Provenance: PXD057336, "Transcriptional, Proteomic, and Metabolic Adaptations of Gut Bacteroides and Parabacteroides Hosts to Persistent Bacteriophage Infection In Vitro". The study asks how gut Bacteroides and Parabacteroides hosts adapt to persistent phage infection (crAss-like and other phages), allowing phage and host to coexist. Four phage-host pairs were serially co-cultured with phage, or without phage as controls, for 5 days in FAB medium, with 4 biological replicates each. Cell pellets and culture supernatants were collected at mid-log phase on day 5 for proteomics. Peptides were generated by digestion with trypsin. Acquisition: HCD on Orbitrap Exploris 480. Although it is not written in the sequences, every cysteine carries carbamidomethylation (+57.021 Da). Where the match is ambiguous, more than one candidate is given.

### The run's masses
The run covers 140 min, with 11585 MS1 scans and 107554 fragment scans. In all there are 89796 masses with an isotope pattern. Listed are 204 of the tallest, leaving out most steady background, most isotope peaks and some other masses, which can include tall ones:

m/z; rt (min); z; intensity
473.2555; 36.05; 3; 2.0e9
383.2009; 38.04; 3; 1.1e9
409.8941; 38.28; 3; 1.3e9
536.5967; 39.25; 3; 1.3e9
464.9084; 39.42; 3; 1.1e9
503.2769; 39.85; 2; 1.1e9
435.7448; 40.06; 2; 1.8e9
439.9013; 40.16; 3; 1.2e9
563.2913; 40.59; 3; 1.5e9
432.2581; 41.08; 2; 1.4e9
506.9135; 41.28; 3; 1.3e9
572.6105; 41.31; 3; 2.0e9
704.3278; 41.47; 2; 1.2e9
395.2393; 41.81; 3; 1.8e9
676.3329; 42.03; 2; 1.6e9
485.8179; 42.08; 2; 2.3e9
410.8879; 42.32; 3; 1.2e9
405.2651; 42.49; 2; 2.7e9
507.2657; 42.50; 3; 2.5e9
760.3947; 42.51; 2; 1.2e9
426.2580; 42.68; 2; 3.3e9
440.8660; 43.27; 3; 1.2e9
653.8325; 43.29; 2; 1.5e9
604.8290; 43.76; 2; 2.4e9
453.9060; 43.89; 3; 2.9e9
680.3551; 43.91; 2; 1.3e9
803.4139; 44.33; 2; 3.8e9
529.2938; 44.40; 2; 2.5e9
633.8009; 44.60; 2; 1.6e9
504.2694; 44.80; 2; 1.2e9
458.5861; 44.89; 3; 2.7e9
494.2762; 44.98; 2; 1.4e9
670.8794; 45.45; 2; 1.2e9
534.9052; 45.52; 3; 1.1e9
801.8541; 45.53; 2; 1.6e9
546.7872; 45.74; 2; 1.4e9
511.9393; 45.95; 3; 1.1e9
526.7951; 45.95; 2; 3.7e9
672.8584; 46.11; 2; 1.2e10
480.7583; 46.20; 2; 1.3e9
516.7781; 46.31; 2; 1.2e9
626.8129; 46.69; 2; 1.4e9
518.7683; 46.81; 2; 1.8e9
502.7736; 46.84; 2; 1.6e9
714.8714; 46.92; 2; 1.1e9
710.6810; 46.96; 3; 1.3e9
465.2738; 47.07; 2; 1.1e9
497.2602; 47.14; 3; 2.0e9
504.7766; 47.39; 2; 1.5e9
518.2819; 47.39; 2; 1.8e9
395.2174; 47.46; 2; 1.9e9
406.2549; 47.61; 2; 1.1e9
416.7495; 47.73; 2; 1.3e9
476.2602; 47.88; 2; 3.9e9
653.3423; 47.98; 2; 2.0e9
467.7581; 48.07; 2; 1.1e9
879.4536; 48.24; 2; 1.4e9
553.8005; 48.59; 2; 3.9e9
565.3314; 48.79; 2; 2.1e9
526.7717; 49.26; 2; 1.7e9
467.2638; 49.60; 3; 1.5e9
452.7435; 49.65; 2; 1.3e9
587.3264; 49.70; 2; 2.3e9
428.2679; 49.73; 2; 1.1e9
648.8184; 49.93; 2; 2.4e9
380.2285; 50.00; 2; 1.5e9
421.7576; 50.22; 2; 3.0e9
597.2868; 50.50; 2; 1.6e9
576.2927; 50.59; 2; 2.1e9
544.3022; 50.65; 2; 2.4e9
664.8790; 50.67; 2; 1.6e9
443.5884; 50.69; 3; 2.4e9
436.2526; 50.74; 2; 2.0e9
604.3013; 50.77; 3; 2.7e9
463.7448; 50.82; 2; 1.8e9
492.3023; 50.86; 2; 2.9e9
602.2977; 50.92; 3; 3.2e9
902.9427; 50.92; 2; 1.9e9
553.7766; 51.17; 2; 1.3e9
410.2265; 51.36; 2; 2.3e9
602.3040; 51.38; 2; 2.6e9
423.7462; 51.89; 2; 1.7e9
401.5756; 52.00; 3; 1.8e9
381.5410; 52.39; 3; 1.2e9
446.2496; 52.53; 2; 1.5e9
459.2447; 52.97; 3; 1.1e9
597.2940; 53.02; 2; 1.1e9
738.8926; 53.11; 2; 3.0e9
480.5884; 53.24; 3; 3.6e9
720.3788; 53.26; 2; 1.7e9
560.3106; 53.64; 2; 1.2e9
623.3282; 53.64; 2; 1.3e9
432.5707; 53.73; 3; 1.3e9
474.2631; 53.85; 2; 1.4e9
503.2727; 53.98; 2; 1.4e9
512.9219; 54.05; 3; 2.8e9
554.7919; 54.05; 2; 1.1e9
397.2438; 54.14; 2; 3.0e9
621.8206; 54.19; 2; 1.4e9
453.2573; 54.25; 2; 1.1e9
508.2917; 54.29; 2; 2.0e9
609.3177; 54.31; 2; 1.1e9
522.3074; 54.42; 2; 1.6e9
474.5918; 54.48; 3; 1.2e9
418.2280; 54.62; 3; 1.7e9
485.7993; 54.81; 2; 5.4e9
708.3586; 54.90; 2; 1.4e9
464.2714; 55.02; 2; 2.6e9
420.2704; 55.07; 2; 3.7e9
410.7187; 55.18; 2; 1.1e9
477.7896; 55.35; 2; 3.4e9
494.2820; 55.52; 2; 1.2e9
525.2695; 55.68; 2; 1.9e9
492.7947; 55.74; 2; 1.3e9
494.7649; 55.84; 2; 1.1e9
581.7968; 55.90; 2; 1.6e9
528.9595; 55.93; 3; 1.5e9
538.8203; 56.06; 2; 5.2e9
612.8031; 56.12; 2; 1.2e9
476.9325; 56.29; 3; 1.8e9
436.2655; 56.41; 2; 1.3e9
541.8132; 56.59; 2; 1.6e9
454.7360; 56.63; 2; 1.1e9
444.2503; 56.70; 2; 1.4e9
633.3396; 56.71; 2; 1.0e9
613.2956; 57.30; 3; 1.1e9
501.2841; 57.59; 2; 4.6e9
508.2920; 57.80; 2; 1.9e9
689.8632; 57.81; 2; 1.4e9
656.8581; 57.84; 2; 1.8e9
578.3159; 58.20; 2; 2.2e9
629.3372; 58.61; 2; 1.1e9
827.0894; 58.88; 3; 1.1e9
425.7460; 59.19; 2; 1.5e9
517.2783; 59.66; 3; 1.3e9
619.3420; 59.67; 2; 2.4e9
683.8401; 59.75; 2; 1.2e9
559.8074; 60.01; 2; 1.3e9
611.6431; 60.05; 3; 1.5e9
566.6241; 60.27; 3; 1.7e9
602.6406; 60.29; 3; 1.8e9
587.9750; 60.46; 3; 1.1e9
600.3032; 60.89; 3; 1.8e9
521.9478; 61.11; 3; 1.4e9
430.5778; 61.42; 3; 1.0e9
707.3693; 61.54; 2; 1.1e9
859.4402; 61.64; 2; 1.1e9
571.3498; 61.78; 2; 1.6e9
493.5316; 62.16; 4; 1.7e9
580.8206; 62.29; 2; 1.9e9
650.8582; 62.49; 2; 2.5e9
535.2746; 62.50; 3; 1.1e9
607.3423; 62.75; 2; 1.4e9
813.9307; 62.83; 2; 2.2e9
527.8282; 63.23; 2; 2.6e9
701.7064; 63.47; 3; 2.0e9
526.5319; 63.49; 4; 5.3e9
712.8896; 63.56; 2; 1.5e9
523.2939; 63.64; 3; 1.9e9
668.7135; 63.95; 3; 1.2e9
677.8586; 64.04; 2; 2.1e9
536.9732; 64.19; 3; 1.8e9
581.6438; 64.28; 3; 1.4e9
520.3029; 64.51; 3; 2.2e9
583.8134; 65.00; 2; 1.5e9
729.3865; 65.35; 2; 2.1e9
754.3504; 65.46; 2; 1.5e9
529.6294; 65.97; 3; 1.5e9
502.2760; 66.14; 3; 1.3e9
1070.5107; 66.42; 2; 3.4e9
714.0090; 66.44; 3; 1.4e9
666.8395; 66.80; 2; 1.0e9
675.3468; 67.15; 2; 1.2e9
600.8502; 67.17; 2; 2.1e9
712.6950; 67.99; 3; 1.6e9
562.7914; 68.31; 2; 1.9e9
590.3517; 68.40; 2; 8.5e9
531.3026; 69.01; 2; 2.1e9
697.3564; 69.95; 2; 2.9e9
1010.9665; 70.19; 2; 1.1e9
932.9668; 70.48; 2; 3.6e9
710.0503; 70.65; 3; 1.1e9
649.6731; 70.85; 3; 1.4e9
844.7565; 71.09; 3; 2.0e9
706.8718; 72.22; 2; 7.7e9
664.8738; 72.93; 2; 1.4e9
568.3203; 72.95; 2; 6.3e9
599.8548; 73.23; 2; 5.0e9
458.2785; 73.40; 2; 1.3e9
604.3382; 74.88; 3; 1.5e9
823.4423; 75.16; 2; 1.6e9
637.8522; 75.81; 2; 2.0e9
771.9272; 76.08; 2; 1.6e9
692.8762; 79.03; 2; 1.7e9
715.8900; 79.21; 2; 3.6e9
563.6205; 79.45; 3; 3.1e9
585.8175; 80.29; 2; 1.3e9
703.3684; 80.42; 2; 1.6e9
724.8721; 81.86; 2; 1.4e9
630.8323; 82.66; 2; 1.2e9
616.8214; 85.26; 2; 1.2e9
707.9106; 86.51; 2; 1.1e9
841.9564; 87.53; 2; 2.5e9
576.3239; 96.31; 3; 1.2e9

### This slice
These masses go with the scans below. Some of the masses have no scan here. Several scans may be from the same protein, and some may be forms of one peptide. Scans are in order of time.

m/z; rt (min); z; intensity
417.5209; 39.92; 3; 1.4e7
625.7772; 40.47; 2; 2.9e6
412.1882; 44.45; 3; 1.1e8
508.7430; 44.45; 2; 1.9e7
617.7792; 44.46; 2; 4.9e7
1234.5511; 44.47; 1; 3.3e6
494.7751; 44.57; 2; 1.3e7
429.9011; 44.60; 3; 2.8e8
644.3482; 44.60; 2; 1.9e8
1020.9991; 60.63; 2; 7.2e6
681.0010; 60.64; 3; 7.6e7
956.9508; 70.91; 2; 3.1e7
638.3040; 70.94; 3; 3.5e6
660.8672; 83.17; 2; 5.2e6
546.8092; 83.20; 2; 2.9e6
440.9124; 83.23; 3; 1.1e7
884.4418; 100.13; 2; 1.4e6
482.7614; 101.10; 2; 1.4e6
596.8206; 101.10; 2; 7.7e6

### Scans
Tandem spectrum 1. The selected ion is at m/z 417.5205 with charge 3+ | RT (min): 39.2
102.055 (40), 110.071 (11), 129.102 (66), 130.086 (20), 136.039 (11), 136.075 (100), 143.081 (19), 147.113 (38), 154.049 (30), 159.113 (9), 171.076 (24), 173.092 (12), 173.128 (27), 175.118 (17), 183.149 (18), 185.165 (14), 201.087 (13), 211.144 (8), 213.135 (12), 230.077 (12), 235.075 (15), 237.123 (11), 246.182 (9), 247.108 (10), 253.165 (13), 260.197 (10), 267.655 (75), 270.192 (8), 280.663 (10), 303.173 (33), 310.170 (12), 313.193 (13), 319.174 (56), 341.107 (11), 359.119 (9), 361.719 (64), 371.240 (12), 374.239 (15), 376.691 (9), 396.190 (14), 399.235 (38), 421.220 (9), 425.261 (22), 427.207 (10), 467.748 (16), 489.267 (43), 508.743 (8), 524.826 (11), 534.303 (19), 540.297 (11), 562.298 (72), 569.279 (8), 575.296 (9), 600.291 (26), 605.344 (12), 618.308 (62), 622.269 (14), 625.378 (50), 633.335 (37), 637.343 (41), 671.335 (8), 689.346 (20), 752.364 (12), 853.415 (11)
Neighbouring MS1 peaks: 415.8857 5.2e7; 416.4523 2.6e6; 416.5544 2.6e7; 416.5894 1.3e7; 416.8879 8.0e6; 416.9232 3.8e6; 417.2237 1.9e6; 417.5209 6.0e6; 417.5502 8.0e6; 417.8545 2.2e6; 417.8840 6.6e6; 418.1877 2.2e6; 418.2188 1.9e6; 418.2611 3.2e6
Peak assignments:
136.075 → Y immonium
319.174 → y5++
637.343 → y5
171.076 → b2-CH4SO
425.261 → y3
175.118 → y1
235.075 → b2
396.190 → p-CH4SO+++
310.170 → y5-H2O++
752.364 → y6
213.135 → y3++
110.071 → H immonium
853.415 → y7
540.297 → y4
427.207 → y7++
376.691 → y6++
508.743 → y8++
270.192 → y2-H2O
Assignment: SM(+15.99)YTDPDHLR (99%)
Protein: Tryptophan--tRNA ligase (trpS2, A0A6N2XF02, Bacteroides intestinalis)

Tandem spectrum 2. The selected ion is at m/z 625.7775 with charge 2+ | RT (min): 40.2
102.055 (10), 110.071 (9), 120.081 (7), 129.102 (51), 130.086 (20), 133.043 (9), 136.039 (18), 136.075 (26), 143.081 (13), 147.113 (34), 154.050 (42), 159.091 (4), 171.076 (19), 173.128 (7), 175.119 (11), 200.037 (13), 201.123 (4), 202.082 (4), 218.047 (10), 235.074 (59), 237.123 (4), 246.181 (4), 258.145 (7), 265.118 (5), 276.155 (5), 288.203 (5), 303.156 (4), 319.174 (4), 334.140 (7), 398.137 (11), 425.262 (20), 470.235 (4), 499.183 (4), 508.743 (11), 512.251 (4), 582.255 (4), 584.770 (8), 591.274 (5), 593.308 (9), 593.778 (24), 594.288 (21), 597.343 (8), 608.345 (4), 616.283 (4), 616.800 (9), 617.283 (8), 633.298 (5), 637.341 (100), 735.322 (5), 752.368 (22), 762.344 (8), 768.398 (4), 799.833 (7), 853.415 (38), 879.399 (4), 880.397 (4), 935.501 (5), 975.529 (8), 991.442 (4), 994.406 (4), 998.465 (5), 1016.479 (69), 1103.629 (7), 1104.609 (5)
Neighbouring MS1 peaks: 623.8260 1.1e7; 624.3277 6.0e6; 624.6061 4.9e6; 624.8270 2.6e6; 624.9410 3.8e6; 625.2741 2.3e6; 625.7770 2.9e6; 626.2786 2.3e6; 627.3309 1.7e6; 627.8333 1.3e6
Same neutral mass as scan 1, at another charge. The peaks in common include that scan's b2, y1, y3, y5, y5++, y6, y7 and y8++.
Peak assignments:
637.341 → y5
1016.479 → y8
235.074 → b2
853.415 → y7
136.075 → Y immonium
593.778 → p-CH4SO++
752.368 → y6
425.262 → y3
171.076 → b2-CH4SO
175.119 → y1
398.137 → b3
508.743 → y8++
110.071 → H immonium
334.140 → b3-CH4SO
288.203 → y2
998.465 → y8-H2O
265.118 → YT internal
237.123 → YT-CO internal
582.255 → y9++
319.174 → y5++
499.183 → b4
Assignment: SM(+15.99)YTDPDHLR (99%)
Protein: Tryptophan--tRNA ligase (trpS2, A0A6N2XF02, Bacteroides intestinalis)

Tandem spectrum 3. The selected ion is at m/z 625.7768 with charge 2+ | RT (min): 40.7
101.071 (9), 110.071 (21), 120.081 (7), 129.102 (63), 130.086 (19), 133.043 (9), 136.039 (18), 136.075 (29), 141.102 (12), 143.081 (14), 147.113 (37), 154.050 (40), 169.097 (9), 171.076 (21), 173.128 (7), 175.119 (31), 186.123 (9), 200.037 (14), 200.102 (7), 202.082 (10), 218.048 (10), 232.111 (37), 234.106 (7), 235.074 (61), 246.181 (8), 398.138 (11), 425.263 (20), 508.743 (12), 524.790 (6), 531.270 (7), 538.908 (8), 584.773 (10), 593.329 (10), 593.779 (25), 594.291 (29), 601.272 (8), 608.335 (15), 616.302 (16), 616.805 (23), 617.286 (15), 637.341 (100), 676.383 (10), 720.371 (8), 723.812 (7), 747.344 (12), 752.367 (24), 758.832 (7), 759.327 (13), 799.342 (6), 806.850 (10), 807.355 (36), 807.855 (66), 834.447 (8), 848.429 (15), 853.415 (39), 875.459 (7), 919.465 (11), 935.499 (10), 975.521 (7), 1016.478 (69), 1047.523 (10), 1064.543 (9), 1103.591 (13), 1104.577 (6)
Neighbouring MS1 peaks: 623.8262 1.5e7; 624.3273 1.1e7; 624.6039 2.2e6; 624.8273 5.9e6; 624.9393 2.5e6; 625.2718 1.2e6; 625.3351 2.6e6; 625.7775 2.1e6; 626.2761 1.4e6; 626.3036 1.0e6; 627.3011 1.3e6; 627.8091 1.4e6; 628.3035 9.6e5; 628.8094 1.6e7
Same neutral mass as scan 1, at another charge, but 2 min later. Recurring here: scan 1's b2, y1, y3, y5, y6, y7 and y8++.
Peak assignments:
637.341 → y5
1016.478 → y8
235.074 → b2
853.415 → y7
175.119 → y1
136.075 → Y immonium
593.779 → p-CH4SO++
752.367 → y6
110.071 → H immonium
171.076 → b2-CH4SO
425.263 → y3
508.743 → y8++
398.138 → b3
Assignment: SM(+15.99)YTDPDHLR (99%)
Protein: Tryptophan--tRNA ligase (trpS2, A0A6N2XF02, Bacteroides intestinalis)

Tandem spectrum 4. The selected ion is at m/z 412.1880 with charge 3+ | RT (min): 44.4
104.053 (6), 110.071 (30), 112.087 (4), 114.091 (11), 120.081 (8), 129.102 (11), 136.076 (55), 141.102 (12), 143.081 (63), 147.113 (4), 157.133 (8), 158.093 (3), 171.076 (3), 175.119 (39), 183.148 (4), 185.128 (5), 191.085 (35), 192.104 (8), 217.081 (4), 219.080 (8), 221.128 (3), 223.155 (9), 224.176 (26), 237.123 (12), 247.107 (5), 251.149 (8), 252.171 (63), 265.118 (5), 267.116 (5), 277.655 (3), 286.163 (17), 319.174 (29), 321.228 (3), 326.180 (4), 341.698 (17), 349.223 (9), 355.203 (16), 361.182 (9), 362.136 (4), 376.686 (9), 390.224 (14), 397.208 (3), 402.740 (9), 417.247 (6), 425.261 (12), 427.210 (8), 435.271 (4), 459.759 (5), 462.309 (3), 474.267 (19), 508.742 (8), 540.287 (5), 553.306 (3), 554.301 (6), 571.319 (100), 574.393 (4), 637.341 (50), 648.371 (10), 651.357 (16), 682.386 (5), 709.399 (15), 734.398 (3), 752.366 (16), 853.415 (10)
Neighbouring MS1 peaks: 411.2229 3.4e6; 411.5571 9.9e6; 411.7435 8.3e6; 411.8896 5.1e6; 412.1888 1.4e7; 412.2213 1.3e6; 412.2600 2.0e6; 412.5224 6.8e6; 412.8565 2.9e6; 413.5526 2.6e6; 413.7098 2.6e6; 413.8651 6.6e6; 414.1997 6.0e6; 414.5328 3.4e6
Relative to scan 3, this peptide measures about 16.00 Da lighter. The peaks in common include scan 3's y1, y3, y5, y6, y7 and y8++. Moved by the same mass: scan 3's b2 to 219.080.
Peak assignments:
136.076 → Y immonium
637.341 → y5
175.119 → y1
191.085 → a2
110.071 → H immonium
319.174 → y5++
752.366 → y6
425.261 → y3
853.415 → y7
376.686 → y6++
219.080 → b2
508.742 → y8++
427.210 → y7++
104.053 → M immonium
540.287 → y4
112.087 → R-NH3 immonium
158.093 → y1-NH3
Assignment: SMYTDPDHLR (99%)
Protein: Tryptophan--tRNA ligase (trpS2, A0A6N2XF02, Bacteroides intestinalis)
Another precursor seems to contribute: HLAIM(+15.99)PHLER [z=3] - b2 251.149, y3 417.247, b4 435.271, y4 554.301, y5 651.357

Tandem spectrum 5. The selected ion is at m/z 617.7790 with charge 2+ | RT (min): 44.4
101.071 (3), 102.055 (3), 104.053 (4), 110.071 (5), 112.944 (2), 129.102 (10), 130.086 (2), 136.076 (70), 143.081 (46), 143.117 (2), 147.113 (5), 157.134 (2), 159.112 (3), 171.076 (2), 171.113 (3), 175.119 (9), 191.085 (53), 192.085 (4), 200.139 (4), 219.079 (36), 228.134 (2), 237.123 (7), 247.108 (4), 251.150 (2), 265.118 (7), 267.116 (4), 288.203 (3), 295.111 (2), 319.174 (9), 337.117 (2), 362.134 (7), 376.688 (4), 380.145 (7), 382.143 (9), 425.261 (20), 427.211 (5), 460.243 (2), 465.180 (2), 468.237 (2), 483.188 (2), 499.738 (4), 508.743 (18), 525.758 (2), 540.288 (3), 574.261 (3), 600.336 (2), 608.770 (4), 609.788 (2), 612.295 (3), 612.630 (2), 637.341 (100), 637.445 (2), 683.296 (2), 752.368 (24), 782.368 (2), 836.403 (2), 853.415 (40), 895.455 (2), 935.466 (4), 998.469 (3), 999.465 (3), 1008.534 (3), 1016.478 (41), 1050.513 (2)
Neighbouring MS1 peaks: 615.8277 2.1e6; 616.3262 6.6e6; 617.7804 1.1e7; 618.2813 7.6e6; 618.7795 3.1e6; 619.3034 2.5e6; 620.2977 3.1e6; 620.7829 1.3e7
The same neutral mass as scan 4, in a different charge state and at about the same time. Shared peaks include that scan's y4, y5, y5++, y6, y6++, y7, y7++ and y8++.
Peak assignments:
637.341 → y5
136.076 → Y immonium
191.085 → a2
1016.478 → y8
853.415 → y7
219.079 → b2
752.368 → y6
425.261 → y3
508.743 → y8++
175.119 → y1
319.174 → y5++
382.143 → b3
265.118 → YT internal
380.145 → YTD internal
237.123 → YT-CO internal
362.134 → YTD-H2O internal
427.211 → y7++
110.071 → H immonium
499.738 → y8-H2O++
376.688 → y6++
267.116 → MY-CO internal
247.108 → YT-H2O internal
608.770 → p-H2O++
104.053 → M immonium
288.203 → y2
999.465 → y8-H2O iso1
574.261 → y9++
998.469 → y8-H2O
540.288 → y4
483.188 → b4
465.180 → b4-H2O
295.111 → MY internal
251.150 → HL internal
Assignment: SMYTDPDHLR (99%)
Protein: Tryptophan--tRNA ligase (trpS2, A0A6N2XF02, Bacteroides intestinalis)

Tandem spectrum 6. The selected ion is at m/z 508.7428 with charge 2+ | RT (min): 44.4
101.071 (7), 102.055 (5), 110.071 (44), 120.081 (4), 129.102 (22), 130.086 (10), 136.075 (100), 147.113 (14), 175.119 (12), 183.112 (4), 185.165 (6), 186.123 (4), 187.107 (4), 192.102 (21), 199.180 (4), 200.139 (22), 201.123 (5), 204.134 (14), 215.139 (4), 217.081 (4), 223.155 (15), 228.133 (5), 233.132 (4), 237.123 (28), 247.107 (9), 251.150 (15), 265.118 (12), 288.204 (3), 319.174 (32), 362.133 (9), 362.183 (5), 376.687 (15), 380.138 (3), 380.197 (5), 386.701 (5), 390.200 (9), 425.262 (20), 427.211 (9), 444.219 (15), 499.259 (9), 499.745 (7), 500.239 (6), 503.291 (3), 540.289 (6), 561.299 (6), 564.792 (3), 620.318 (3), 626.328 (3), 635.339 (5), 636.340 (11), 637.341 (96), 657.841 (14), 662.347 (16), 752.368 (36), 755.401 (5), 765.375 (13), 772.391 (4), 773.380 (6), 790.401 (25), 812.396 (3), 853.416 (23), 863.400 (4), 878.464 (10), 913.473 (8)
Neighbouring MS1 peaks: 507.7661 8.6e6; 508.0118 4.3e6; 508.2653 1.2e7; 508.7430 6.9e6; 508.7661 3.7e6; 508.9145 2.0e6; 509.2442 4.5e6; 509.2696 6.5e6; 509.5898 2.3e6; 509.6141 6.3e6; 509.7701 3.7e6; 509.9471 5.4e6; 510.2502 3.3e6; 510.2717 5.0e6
Against scan 4, this peptide measures about 218.07 Da lighter. The two peak together, so the shorter may have broken off the longer in the ion source. Recurring here: scan 4's y3, y4, y5, y5++, y6, y6++, y7 and y7++.
Peak assignments:
136.075 → Y immonium
637.341 → y5
110.071 → H immonium
752.368 → y6
319.174 → y5++
237.123 → a2
853.416 → y7
425.262 → y3
251.150 → HL internal
223.155 → HL-CO internal
376.687 → y6++
175.119 → y1
265.118 → b2
247.107 → b2-H2O
362.133 → b3-H2O
427.211 → y7++
540.289 → y4
217.081 → TD internal
288.204 → y2
620.318 → y5-NH3
Assignment: YTDPDHLR (99%)
Protein: Tryptophan--tRNA ligase (trpS2, A0A6N2XF02, Bacteroides intestinalis)

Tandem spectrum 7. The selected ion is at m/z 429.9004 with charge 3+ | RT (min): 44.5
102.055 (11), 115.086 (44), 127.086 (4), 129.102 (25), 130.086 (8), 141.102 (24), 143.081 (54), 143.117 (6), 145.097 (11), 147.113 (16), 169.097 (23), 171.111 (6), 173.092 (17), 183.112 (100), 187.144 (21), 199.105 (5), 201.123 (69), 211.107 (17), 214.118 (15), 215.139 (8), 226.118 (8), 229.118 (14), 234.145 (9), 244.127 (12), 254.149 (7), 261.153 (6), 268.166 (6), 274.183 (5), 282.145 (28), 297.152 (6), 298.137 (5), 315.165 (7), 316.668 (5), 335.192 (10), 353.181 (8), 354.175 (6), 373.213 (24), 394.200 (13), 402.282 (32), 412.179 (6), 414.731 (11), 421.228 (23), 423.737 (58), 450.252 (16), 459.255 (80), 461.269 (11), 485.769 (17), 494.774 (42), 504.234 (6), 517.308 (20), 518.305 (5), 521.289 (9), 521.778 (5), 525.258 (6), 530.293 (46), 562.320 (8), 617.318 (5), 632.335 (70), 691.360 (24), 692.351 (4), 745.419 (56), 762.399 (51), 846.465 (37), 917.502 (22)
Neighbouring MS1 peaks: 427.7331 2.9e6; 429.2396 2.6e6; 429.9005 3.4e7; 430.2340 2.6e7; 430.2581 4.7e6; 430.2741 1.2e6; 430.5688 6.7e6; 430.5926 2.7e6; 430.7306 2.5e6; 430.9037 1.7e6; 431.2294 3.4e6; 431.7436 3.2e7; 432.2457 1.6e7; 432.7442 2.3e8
Peak assignments:
459.255 → y8++
632.335 → y5
201.123 → a2
423.737 → y7++
745.419 → y6
143.081 → AA internal
530.293 → y10++
115.086 → AA-CO internal
494.774 → y9++
846.465 → y7
402.282 → y3
282.145 → b3-H2O
129.102 → y1-H2O
373.213 → y6++
917.502 → y8
187.144 → TL-CO internal
517.308 → y4
485.769 → y9-H2O++
211.107 → b2-H2O
173.092 → AT internal
147.113 → y1
450.252 → y8-H2O++
214.118 → AAA internal
229.118 → b2
244.127 → AAT internal
145.097 → AT-CO internal
414.731 → y7-H2O++
102.055 → a1
521.289 → y10-H2O++
353.181 → b4-H2O
215.139 → TL internal
226.118 → AAT-H2O internal
130.086 → y1-NH3
315.165 → AAAT internal
143.117 → VA-CO internal
171.111 → VA internal
316.668 → y5++
521.778 → y10-NH3++
Assignment: EVAAATLDDVRK (99%)
Protein: Tryptophan--tRNA ligase (trpS2, A0A6N2XF02, Bacteroides intestinalis)

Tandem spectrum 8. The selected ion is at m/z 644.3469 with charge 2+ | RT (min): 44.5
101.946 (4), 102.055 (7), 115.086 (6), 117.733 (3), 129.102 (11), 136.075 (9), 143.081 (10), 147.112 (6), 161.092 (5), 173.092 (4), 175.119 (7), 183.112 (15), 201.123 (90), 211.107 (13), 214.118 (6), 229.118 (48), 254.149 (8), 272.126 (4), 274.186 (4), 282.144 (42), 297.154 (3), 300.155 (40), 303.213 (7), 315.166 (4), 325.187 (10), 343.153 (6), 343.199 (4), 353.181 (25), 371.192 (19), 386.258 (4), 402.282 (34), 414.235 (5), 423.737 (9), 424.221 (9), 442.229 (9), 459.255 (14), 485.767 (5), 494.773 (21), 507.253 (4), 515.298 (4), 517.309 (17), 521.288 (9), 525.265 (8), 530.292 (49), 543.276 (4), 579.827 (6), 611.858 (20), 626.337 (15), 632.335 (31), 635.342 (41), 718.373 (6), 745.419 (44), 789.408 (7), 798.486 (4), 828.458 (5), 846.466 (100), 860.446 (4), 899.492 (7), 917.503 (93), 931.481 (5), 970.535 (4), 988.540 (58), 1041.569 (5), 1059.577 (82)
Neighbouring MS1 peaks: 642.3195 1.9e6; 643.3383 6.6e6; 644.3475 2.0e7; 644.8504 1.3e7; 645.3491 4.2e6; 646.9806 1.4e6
Same neutral mass as scan 7, in a different charge state and at about the same time. The peaks in common include scan 7's y5, y6, y7, y7++, y8, y8++, y9++ and y10++.
Peak assignments:
846.466 → y7
917.503 → y8
201.123 → a2
1059.577 → y10
988.540 → y9
530.292 → y10++
229.118 → b2
745.419 → y6
282.144 → b3-H2O
635.342 → p-H2O++
300.155 → b3
402.282 → y3
632.335 → y5
353.181 → b4-H2O
494.773 → y9++
371.192 → b4
517.309 → y4
459.255 → y8++
211.107 → b2-H2O
129.102 → y1-H2O
143.081 → AA internal
423.737 → y7++
424.221 → b5-H2O
442.229 → b5
521.288 → y10-H2O++
525.265 → b6-H2O
899.492 → y8-H2O
303.213 → y2
102.055 → a1
579.827 → y11++
214.118 → AAA internal
147.112 → y1
115.086 → AA-CO internal
414.235 → a5
1041.569 → y10-H2O
485.767 → y9-H2O++
828.458 → y7-H2O
970.535 → y9-H2O
543.276 → b6
315.166 → AAAT internal
173.092 → AT internal
343.199 → a4
Assignment: EVAAATLDDVRK (99%)
Protein: Tryptophan--tRNA ligase (trpS2, A0A6N2XF02, Bacteroides intestinalis)

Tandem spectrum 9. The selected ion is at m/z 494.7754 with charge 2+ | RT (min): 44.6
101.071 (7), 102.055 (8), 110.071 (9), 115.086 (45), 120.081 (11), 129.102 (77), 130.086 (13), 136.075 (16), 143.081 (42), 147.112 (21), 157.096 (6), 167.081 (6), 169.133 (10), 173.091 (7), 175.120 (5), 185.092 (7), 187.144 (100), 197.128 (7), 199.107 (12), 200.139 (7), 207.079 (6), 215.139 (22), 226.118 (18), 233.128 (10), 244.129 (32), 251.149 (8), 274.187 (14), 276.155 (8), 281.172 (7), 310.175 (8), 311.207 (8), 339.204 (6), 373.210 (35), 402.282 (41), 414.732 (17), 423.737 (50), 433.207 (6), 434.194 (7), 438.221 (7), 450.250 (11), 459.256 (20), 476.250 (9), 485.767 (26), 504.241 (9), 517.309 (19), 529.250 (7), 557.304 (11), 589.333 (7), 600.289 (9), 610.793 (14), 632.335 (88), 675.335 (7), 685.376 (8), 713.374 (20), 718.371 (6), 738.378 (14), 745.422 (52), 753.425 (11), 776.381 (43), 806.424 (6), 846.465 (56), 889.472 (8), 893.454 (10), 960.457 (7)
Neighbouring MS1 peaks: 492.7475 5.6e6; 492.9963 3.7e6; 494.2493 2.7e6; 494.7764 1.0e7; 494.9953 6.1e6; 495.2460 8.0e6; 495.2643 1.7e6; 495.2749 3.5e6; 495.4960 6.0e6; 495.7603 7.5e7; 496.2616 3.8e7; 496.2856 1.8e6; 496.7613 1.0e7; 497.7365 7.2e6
Relative to scan 8, this peptide measures about 299.14 Da lighter. The two peak together, so the shorter may have broken off the longer in the ion source. Recurring here: that scan's y1, y3, y4, y5, y6, y7, y7++ and y8++. Shifted by that mass: that scan's b5 to 143.081 (b2 here), b6 to 244.129 (b3 here).
Peak assignments:
187.144 → TL-CO internal
632.335 → y5
129.102 → y1-H2O
846.465 → y7
745.422 → y6
423.737 → y7++
115.086 → a2
143.081 → b2
402.282 → y3
373.210 → y6++
244.129 → b3
485.767 → p-H2O++
215.139 → TL internal
147.112 → y1
459.256 → y8++
517.309 → y4
226.118 → b3-H2O
414.732 → y7-H2O++
130.086 → y1-NH3
450.250 → y8-H2O++
197.128 → TL-H2O internal
173.091 → AT internal
339.204 → b4-H2O
Assignment: AATLDDVRK (99%)
Protein: Tryptophan--tRNA ligase (trpS2, A0A6N2XF02, Bacteroides intestinalis)

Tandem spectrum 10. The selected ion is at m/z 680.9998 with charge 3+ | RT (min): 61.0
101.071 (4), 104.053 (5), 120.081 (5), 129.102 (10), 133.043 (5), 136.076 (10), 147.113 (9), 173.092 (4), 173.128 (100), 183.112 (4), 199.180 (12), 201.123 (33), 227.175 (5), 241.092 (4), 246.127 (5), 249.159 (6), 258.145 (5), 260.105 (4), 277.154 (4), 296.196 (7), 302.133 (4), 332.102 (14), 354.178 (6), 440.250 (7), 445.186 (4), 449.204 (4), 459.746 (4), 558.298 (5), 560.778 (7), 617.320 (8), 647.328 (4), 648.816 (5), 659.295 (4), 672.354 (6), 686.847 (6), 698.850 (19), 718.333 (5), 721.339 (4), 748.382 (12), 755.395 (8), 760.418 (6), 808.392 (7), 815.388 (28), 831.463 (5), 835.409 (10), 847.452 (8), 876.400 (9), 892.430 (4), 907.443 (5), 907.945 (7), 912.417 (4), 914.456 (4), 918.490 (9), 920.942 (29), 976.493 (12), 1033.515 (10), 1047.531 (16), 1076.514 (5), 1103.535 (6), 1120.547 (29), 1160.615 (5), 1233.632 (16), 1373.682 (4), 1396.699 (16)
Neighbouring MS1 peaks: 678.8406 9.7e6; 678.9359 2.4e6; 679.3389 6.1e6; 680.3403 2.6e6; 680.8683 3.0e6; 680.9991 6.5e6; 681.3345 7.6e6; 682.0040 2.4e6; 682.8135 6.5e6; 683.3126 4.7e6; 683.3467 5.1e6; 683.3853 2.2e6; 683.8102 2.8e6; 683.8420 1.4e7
Peak assignments:
173.128 → a2
201.123 → b2
920.942 → y16++
1120.547 → y10
698.850 → y12++
1396.699 → y12
1233.632 → y11
332.102 → GNC internal
1033.515 → y9
835.409 → y14++
129.102 → y1-H2O
136.076 → Y immonium
147.113 → y1
918.490 → y8
755.395 → y13++
617.320 → y11++
560.778 → y10++
249.159 → IY-CO internal
354.178 → b4-H2O
760.418 → y6
258.145 → b3
831.463 → y7
133.043 → C(cam) immonium
277.154 → IY internal
101.071 → Q immonium
445.186 → LGNC internal
892.430 → y15++
459.746 → y8++
183.112 → b2-H2O
Assignment: SLGNCIYLSDSADEIQKK (99%)
Protein: Tryptophan--tRNA ligase (trpS2, A0A6N2XF02, Bacteroides intestinalis)

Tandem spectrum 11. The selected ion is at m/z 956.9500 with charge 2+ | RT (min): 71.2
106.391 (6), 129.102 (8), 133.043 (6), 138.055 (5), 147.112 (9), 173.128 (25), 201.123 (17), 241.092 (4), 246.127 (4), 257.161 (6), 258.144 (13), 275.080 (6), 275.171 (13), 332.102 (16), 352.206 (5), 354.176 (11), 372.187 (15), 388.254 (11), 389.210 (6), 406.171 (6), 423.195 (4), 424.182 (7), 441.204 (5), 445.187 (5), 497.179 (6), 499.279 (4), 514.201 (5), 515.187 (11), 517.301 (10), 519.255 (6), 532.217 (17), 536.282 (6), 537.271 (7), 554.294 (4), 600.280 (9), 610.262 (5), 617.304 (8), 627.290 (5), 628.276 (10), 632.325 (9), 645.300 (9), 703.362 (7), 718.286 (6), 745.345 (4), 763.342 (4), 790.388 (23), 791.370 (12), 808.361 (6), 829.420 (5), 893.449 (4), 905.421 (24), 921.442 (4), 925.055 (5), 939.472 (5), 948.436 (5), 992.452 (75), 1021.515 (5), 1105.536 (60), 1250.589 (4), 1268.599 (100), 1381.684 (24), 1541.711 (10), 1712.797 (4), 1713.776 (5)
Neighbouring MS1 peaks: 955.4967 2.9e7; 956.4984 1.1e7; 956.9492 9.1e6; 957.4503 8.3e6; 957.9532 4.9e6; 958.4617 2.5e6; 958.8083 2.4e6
Compared with scan 10, this peptide measures about 128.09 Da lighter. Shared peaks include that scan's b2, b3 and y1. Shifted by that mass: that scan's y6 to 632.325 (y5 here), y7 to 703.362 (y6 here), y8 to 790.388 (y7 here), y9 to 905.421 (y8 here), y10 to 992.452 (y9 here).
Peak assignments:
1268.599 → y11
992.452 → y9
1105.536 → y10
173.128 → a2
905.421 → y8
1381.684 → y12
790.388 → y7
201.123 → b2
532.217 → b5
332.102 → GNC internal
372.187 → b4
275.171 → y2
258.144 → b3
354.176 → b4-H2O
515.187 → b5-NH3
388.254 → y3
1541.711 → y13
517.301 → y4
628.276 → b6-NH3
147.112 → y1
632.325 → y5
645.300 → b6
617.304 → a6
129.102 → y1-H2O
703.362 → y6
133.043 → C(cam) immonium
257.161 → y2-H2O
808.361 → b7
275.080 → NC internal
948.436 → p-NH3++
445.187 → LGNC internal
627.290 → b6-H2O
514.201 → b5-H2O
893.449 → a8
921.442 → b8
1250.589 → y11-H2O
Assignment: SLGNCIYLSDSADEIQK (99%)
Protein: Tryptophan--tRNA ligase (trpS2, A0A6N2XF02, Bacteroides intestinalis)

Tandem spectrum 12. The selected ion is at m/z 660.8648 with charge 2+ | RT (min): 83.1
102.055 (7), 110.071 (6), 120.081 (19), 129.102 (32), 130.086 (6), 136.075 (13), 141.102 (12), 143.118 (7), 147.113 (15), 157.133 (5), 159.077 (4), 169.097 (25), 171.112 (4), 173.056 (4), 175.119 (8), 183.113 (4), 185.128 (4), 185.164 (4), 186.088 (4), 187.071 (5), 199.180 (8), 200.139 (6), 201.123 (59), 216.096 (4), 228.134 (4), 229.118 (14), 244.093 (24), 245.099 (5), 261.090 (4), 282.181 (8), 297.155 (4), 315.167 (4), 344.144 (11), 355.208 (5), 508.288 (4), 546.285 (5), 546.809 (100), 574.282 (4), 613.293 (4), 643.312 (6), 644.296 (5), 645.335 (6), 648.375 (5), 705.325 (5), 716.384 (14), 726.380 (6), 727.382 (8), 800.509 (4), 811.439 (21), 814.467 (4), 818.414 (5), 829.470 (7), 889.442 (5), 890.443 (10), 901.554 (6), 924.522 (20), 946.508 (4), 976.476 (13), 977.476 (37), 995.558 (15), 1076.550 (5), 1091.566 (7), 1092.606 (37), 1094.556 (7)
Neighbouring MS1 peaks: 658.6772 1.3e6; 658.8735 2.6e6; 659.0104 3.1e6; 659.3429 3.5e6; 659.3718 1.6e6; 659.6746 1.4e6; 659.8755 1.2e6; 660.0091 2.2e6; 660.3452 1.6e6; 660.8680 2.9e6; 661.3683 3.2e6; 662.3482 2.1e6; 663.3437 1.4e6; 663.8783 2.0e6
Peak assignments:
546.809 → y9++
201.123 → a2
1092.606 → y9
129.102 → y1-H2O
169.097 → PA internal
811.439 → y6
924.522 → y7
995.558 → y8
147.113 → y1
229.118 → b2
136.075 → Y immonium
141.102 → PA-CO internal
282.181 → IPA internal
102.055 → E immonium
130.086 → y1-NH3
157.133 → AI-CO internal
648.375 → y5
705.325 → PAIYEM internal
185.128 → AI internal
261.090 → EM internal
574.282 → PAIYE internal
Assignment: DIPAIYEMLKK (99%)
Protein: Tryptophan--tRNA ligase (trpS2, A0A6N2XF02, Bacteroides intestinalis)
Another precursor seems to contribute: DIDFIAHSFVR [z=2] - y1 175.119, b3 344.144, y4 508.288, y6 716.384, y7 829.470, y9 1091.566

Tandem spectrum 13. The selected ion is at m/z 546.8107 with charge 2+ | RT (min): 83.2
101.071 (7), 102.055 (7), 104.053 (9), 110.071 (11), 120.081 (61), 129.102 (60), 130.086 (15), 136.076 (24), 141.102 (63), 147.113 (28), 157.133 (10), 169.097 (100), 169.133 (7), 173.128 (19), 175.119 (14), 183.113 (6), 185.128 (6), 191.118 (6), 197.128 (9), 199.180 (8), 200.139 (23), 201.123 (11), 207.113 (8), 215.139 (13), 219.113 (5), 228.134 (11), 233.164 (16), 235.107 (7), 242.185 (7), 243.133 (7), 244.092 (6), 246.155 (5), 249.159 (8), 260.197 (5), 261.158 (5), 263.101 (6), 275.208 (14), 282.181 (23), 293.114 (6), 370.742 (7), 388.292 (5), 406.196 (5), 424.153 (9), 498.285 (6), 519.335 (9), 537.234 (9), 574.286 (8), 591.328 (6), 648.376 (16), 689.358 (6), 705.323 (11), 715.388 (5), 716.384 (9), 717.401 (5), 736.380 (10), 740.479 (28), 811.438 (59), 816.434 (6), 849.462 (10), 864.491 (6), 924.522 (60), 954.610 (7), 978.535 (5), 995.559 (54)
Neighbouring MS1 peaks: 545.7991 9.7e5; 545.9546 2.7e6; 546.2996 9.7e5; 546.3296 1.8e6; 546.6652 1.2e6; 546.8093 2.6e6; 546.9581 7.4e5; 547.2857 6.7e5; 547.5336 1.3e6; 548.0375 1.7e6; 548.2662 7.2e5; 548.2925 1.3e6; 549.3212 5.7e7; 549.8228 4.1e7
Compared with scan 12, the neutral mass is about 228.11 Da lighter. The two peak together, so the shorter may have broken off the longer in the ion source. Recurring here: scan 12's y1, y5, y6, y7 and y8.
Peak assignments:
169.097 → b2
141.102 → a2
924.522 → y7
129.102 → y1-H2O
811.438 → y6
995.559 → y8
147.113 → y1
136.076 → Y immonium
282.181 → b3
648.376 → y5
130.086 → y1-NH3
275.208 → y2
705.323 → b6
157.133 → AI-CO internal
424.153 → YEM internal
104.053 → M immonium
519.335 → y4
537.234 → IYEM internal
574.286 → b5
102.055 → E immonium
242.185 → LK internal
498.285 → y8++
293.114 → YE internal
185.128 → AI internal
388.292 → y3
978.535 → y8-NH3
406.196 → IYE internal
Assignment: PAIYEMLKK (99%)
Protein: Tryptophan--tRNA ligase (trpS2, A0A6N2XF02, Bacteroides intestinalis)

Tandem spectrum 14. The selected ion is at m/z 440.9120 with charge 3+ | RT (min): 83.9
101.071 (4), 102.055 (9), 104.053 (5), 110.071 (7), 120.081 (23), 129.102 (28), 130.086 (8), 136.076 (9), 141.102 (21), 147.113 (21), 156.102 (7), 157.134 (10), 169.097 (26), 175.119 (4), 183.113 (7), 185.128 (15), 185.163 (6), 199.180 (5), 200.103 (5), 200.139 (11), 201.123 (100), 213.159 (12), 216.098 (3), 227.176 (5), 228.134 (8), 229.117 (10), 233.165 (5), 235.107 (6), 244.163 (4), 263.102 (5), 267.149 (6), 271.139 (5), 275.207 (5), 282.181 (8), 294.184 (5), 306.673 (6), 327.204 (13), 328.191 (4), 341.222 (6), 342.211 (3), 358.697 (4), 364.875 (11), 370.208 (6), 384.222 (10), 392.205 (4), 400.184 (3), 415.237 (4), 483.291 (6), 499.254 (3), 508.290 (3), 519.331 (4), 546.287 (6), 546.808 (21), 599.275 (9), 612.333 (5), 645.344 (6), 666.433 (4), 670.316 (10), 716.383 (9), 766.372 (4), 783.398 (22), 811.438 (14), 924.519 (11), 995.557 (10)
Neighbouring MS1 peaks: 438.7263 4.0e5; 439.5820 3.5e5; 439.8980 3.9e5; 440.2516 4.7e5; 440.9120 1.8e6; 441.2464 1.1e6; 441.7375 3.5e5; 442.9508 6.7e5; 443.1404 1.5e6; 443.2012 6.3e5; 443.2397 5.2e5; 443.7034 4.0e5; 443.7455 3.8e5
Same neutral mass as scan 12, in a different charge state. Recurring here: that scan's b2, y1, y6, y7, y8 and y9++.
Peak assignments:
201.123 → a2
129.102 → y1-H2O
546.808 → y9++
147.113 → y1
811.438 → y6
924.519 → y7
364.875 → y9+++
229.117 → b2
995.557 → y8
136.076 → Y immonium
102.055 → E immonium
130.086 → y1-NH3
282.181 → IPA internal
275.207 → y2
104.053 → M immonium
519.331 → y4
Assignment: DIPAIYEMLKK (99%)
Protein: Tryptophan--tRNA ligase (trpS2, A0A6N2XF02, Bacteroides intestinalis)

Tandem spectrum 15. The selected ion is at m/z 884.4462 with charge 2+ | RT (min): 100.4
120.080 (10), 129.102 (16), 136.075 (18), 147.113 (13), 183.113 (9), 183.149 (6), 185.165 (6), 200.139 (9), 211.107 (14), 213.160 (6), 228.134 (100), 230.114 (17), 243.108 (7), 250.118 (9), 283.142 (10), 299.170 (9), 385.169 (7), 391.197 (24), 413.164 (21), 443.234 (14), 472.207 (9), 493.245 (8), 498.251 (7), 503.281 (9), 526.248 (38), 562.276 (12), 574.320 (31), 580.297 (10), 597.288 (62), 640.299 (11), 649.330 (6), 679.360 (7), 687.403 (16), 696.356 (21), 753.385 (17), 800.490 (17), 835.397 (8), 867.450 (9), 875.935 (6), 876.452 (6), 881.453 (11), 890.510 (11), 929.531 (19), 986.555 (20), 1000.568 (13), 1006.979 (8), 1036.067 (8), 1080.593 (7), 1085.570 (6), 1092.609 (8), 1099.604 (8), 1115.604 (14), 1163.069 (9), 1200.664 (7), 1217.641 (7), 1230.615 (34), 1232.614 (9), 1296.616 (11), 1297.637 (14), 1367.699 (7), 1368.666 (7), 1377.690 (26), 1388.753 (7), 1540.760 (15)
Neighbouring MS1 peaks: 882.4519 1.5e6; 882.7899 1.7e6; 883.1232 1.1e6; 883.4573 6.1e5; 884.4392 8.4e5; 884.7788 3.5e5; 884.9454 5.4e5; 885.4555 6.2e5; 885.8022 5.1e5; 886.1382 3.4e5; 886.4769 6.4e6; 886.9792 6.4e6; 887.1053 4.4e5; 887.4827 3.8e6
Peak assignments:
228.134 → b2
1230.615 → y11
574.320 → y5
1377.690 → y12
391.197 → b3
929.531 → y8
136.075 → Y immonium
800.490 → y7
129.102 → y1-H2O
687.403 → y6
1540.760 → y13
211.107 → b2-NH3
1115.604 → y10
1000.568 → y9
147.113 → y1
120.080 → F immonium
503.281 → y4
200.139 → a2
875.935 → p-NH3++
Assignment: INYFDDAELIAEQVK (99%)
Protein: Tryptophan--tRNA ligase (trpS2, A0A6N2XF02, Bacteroides intestinalis)

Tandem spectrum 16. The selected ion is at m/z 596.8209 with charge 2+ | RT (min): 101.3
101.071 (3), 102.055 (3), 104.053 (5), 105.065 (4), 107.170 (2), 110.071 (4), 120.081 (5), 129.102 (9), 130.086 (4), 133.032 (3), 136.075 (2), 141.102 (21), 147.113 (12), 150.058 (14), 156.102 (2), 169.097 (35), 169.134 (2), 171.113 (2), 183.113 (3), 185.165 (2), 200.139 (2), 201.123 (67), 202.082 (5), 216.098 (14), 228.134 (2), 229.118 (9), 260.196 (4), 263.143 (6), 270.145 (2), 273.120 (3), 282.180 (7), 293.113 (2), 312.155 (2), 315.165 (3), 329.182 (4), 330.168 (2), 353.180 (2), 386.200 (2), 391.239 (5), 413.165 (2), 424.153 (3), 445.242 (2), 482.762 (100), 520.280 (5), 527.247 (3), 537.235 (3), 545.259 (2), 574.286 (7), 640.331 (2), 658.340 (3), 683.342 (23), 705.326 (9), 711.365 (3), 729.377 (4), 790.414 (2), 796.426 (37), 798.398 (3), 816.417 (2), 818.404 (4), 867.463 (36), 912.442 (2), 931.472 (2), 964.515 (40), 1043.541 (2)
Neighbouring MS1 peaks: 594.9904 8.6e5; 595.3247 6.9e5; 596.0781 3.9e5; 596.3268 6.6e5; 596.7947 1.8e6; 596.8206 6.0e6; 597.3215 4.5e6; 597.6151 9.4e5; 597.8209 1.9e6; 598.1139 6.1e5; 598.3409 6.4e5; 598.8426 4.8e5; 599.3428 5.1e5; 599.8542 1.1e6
Compared with scan 14, the neutral mass is about 128.09 Da lighter. Recurring here: that scan's b2 and y1. Moved by the same mass, divided by the ion's charge: that scan's y4 to 391.239 (y3 here), y6 to 683.342 (y5 here), y7 to 796.426 (y6 here), y8 to 867.463 (y7 here), y9++ to 482.762 (y8++ here).
Peak assignments:
482.762 → y8++
201.123 → a2
964.515 → y8
796.426 → y6
867.463 → y7
169.097 → PA internal
683.342 → y5
141.102 → PA-CO internal
147.113 → y1
129.102 → y1-H2O
229.118 → b2
705.326 → PAIYEM internal
282.180 → IPA internal
574.286 → PAIYE internal
391.239 → y3
104.053 → M immonium
520.280 → y4
130.086 → y1-NH3
260.196 → y2
537.235 → IYEM internal
424.153 → YEM internal
102.055 → E immonium
136.075 → Y immonium
293.113 → YE internal
445.242 → PAIY internal
Assignment: DIPAIYEMLK (90%)
Protein: Tryptophan--tRNA ligase (trpS2, A0A6N2XF02, Bacteroides intestinalis)
Another precursor seems to contribute: SQLSELASNLM [z=2] - y1 150.058, b2 216.098, y2 263.143, b3 329.182, b5 545.259, b6 658.340, b7 729.377, b10 1043.541

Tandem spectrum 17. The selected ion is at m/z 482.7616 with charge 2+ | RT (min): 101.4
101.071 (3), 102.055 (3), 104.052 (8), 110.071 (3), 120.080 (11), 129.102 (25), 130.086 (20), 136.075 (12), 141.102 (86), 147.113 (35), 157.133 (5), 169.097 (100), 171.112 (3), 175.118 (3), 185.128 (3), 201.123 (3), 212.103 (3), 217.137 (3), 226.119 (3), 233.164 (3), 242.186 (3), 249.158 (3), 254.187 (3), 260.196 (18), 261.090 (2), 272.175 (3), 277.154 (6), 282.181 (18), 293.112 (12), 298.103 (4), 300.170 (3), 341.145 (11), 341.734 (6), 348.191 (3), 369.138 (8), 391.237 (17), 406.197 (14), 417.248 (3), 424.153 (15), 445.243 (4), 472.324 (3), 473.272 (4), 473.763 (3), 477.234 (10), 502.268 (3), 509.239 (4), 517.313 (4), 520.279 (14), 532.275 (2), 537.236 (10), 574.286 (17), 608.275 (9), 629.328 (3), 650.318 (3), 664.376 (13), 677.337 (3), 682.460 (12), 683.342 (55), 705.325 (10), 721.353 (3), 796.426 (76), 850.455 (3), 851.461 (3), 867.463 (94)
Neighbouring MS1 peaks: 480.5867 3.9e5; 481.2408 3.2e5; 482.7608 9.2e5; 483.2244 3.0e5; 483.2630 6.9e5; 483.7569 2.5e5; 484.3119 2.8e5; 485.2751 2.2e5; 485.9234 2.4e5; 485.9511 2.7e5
Against scan 13, the neutral mass is about 128.10 Da lighter. Shared peaks include scan 13's b2, b3, b5, b6 and y1. Shifted by that mass: scan 13's y3 to 260.196 (y2 here), y4 to 391.237 (y3 here), y5 to 520.279 (y4 here), y6 to 683.342 (y5 here), y7 to 796.426 (y6 here).
Peak assignments:
169.097 → b2
867.463 → y7
141.102 → a2
796.426 → y6
683.342 → y5
147.113 → y1
129.102 → y1-H2O
130.086 → y1-NH3
260.196 → y2
282.181 → b3
391.237 → y3
574.286 → b5
424.153 → YEM internal
406.197 → IYE internal
520.279 → y4
136.075 → Y immonium
293.112 → YE internal
537.236 → IYEM internal
477.234 → AIYE internal
705.325 → b6
104.052 → M immonium
277.154 → IY internal
157.133 → AI-CO internal
445.243 → b4
249.158 → IY-CO internal
185.128 → AI internal
102.055 → E immonium
502.268 → y4-H2O
348.191 → AIY internal
417.248 → a4
242.186 → y2-H2O
254.187 → a3
261.090 → EM internal
Assignment: PAIYEMLK (99%)
Protein: Tryptophan--tRNA ligase (trpS2, A0A6N2XF02, Bacteroides intestinalis)

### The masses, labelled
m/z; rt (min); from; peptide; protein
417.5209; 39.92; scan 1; SM(+15.99)YTDPDHLR; trpS2
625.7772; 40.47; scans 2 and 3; SM(+15.99)YTDPDHLR; trpS2
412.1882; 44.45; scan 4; SMYTDPDHLR; trpS2
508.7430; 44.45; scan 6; YTDPDHLR; trpS2
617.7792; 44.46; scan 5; SMYTDPDHLR; trpS2
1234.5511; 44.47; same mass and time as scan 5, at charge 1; SMYTDPDHLR; trpS2
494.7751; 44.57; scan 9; AATLDDVRK; trpS2
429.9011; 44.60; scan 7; EVAAATLDDVRK; trpS2
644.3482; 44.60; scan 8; EVAAATLDDVRK; trpS2
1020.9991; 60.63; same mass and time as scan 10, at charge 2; SLGNCIYLSDSADEIQKK; trpS2
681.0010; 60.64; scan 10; SLGNCIYLSDSADEIQKK; trpS2
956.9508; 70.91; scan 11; SLGNCIYLSDSADEIQK; trpS2
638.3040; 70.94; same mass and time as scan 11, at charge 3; SLGNCIYLSDSADEIQK; trpS2
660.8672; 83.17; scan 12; DIPAIYEMLKK; trpS2
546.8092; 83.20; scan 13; PAIYEMLKK; trpS2
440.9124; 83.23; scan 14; DIPAIYEMLKK; trpS2
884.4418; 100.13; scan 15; INYFDDAELIAEQVK; trpS2
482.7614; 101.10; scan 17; PAIYEMLK; trpS2
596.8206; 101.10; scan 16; DIPAIYEMLK; trpS2

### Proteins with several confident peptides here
- Scans 1, 2, 3, 4, 5, 6, 7, 8, 9, 10, 11, 12, 13, 14, 15, 16 and 17: 11 peptides of Tryptophan--tRNA ligase (trpS2, A0A6N2XF02, Bacteroides intestinalis). These scans cover residues 207-224, 227-236, 313-323, 330-341 and 345-359 of its 364 residues.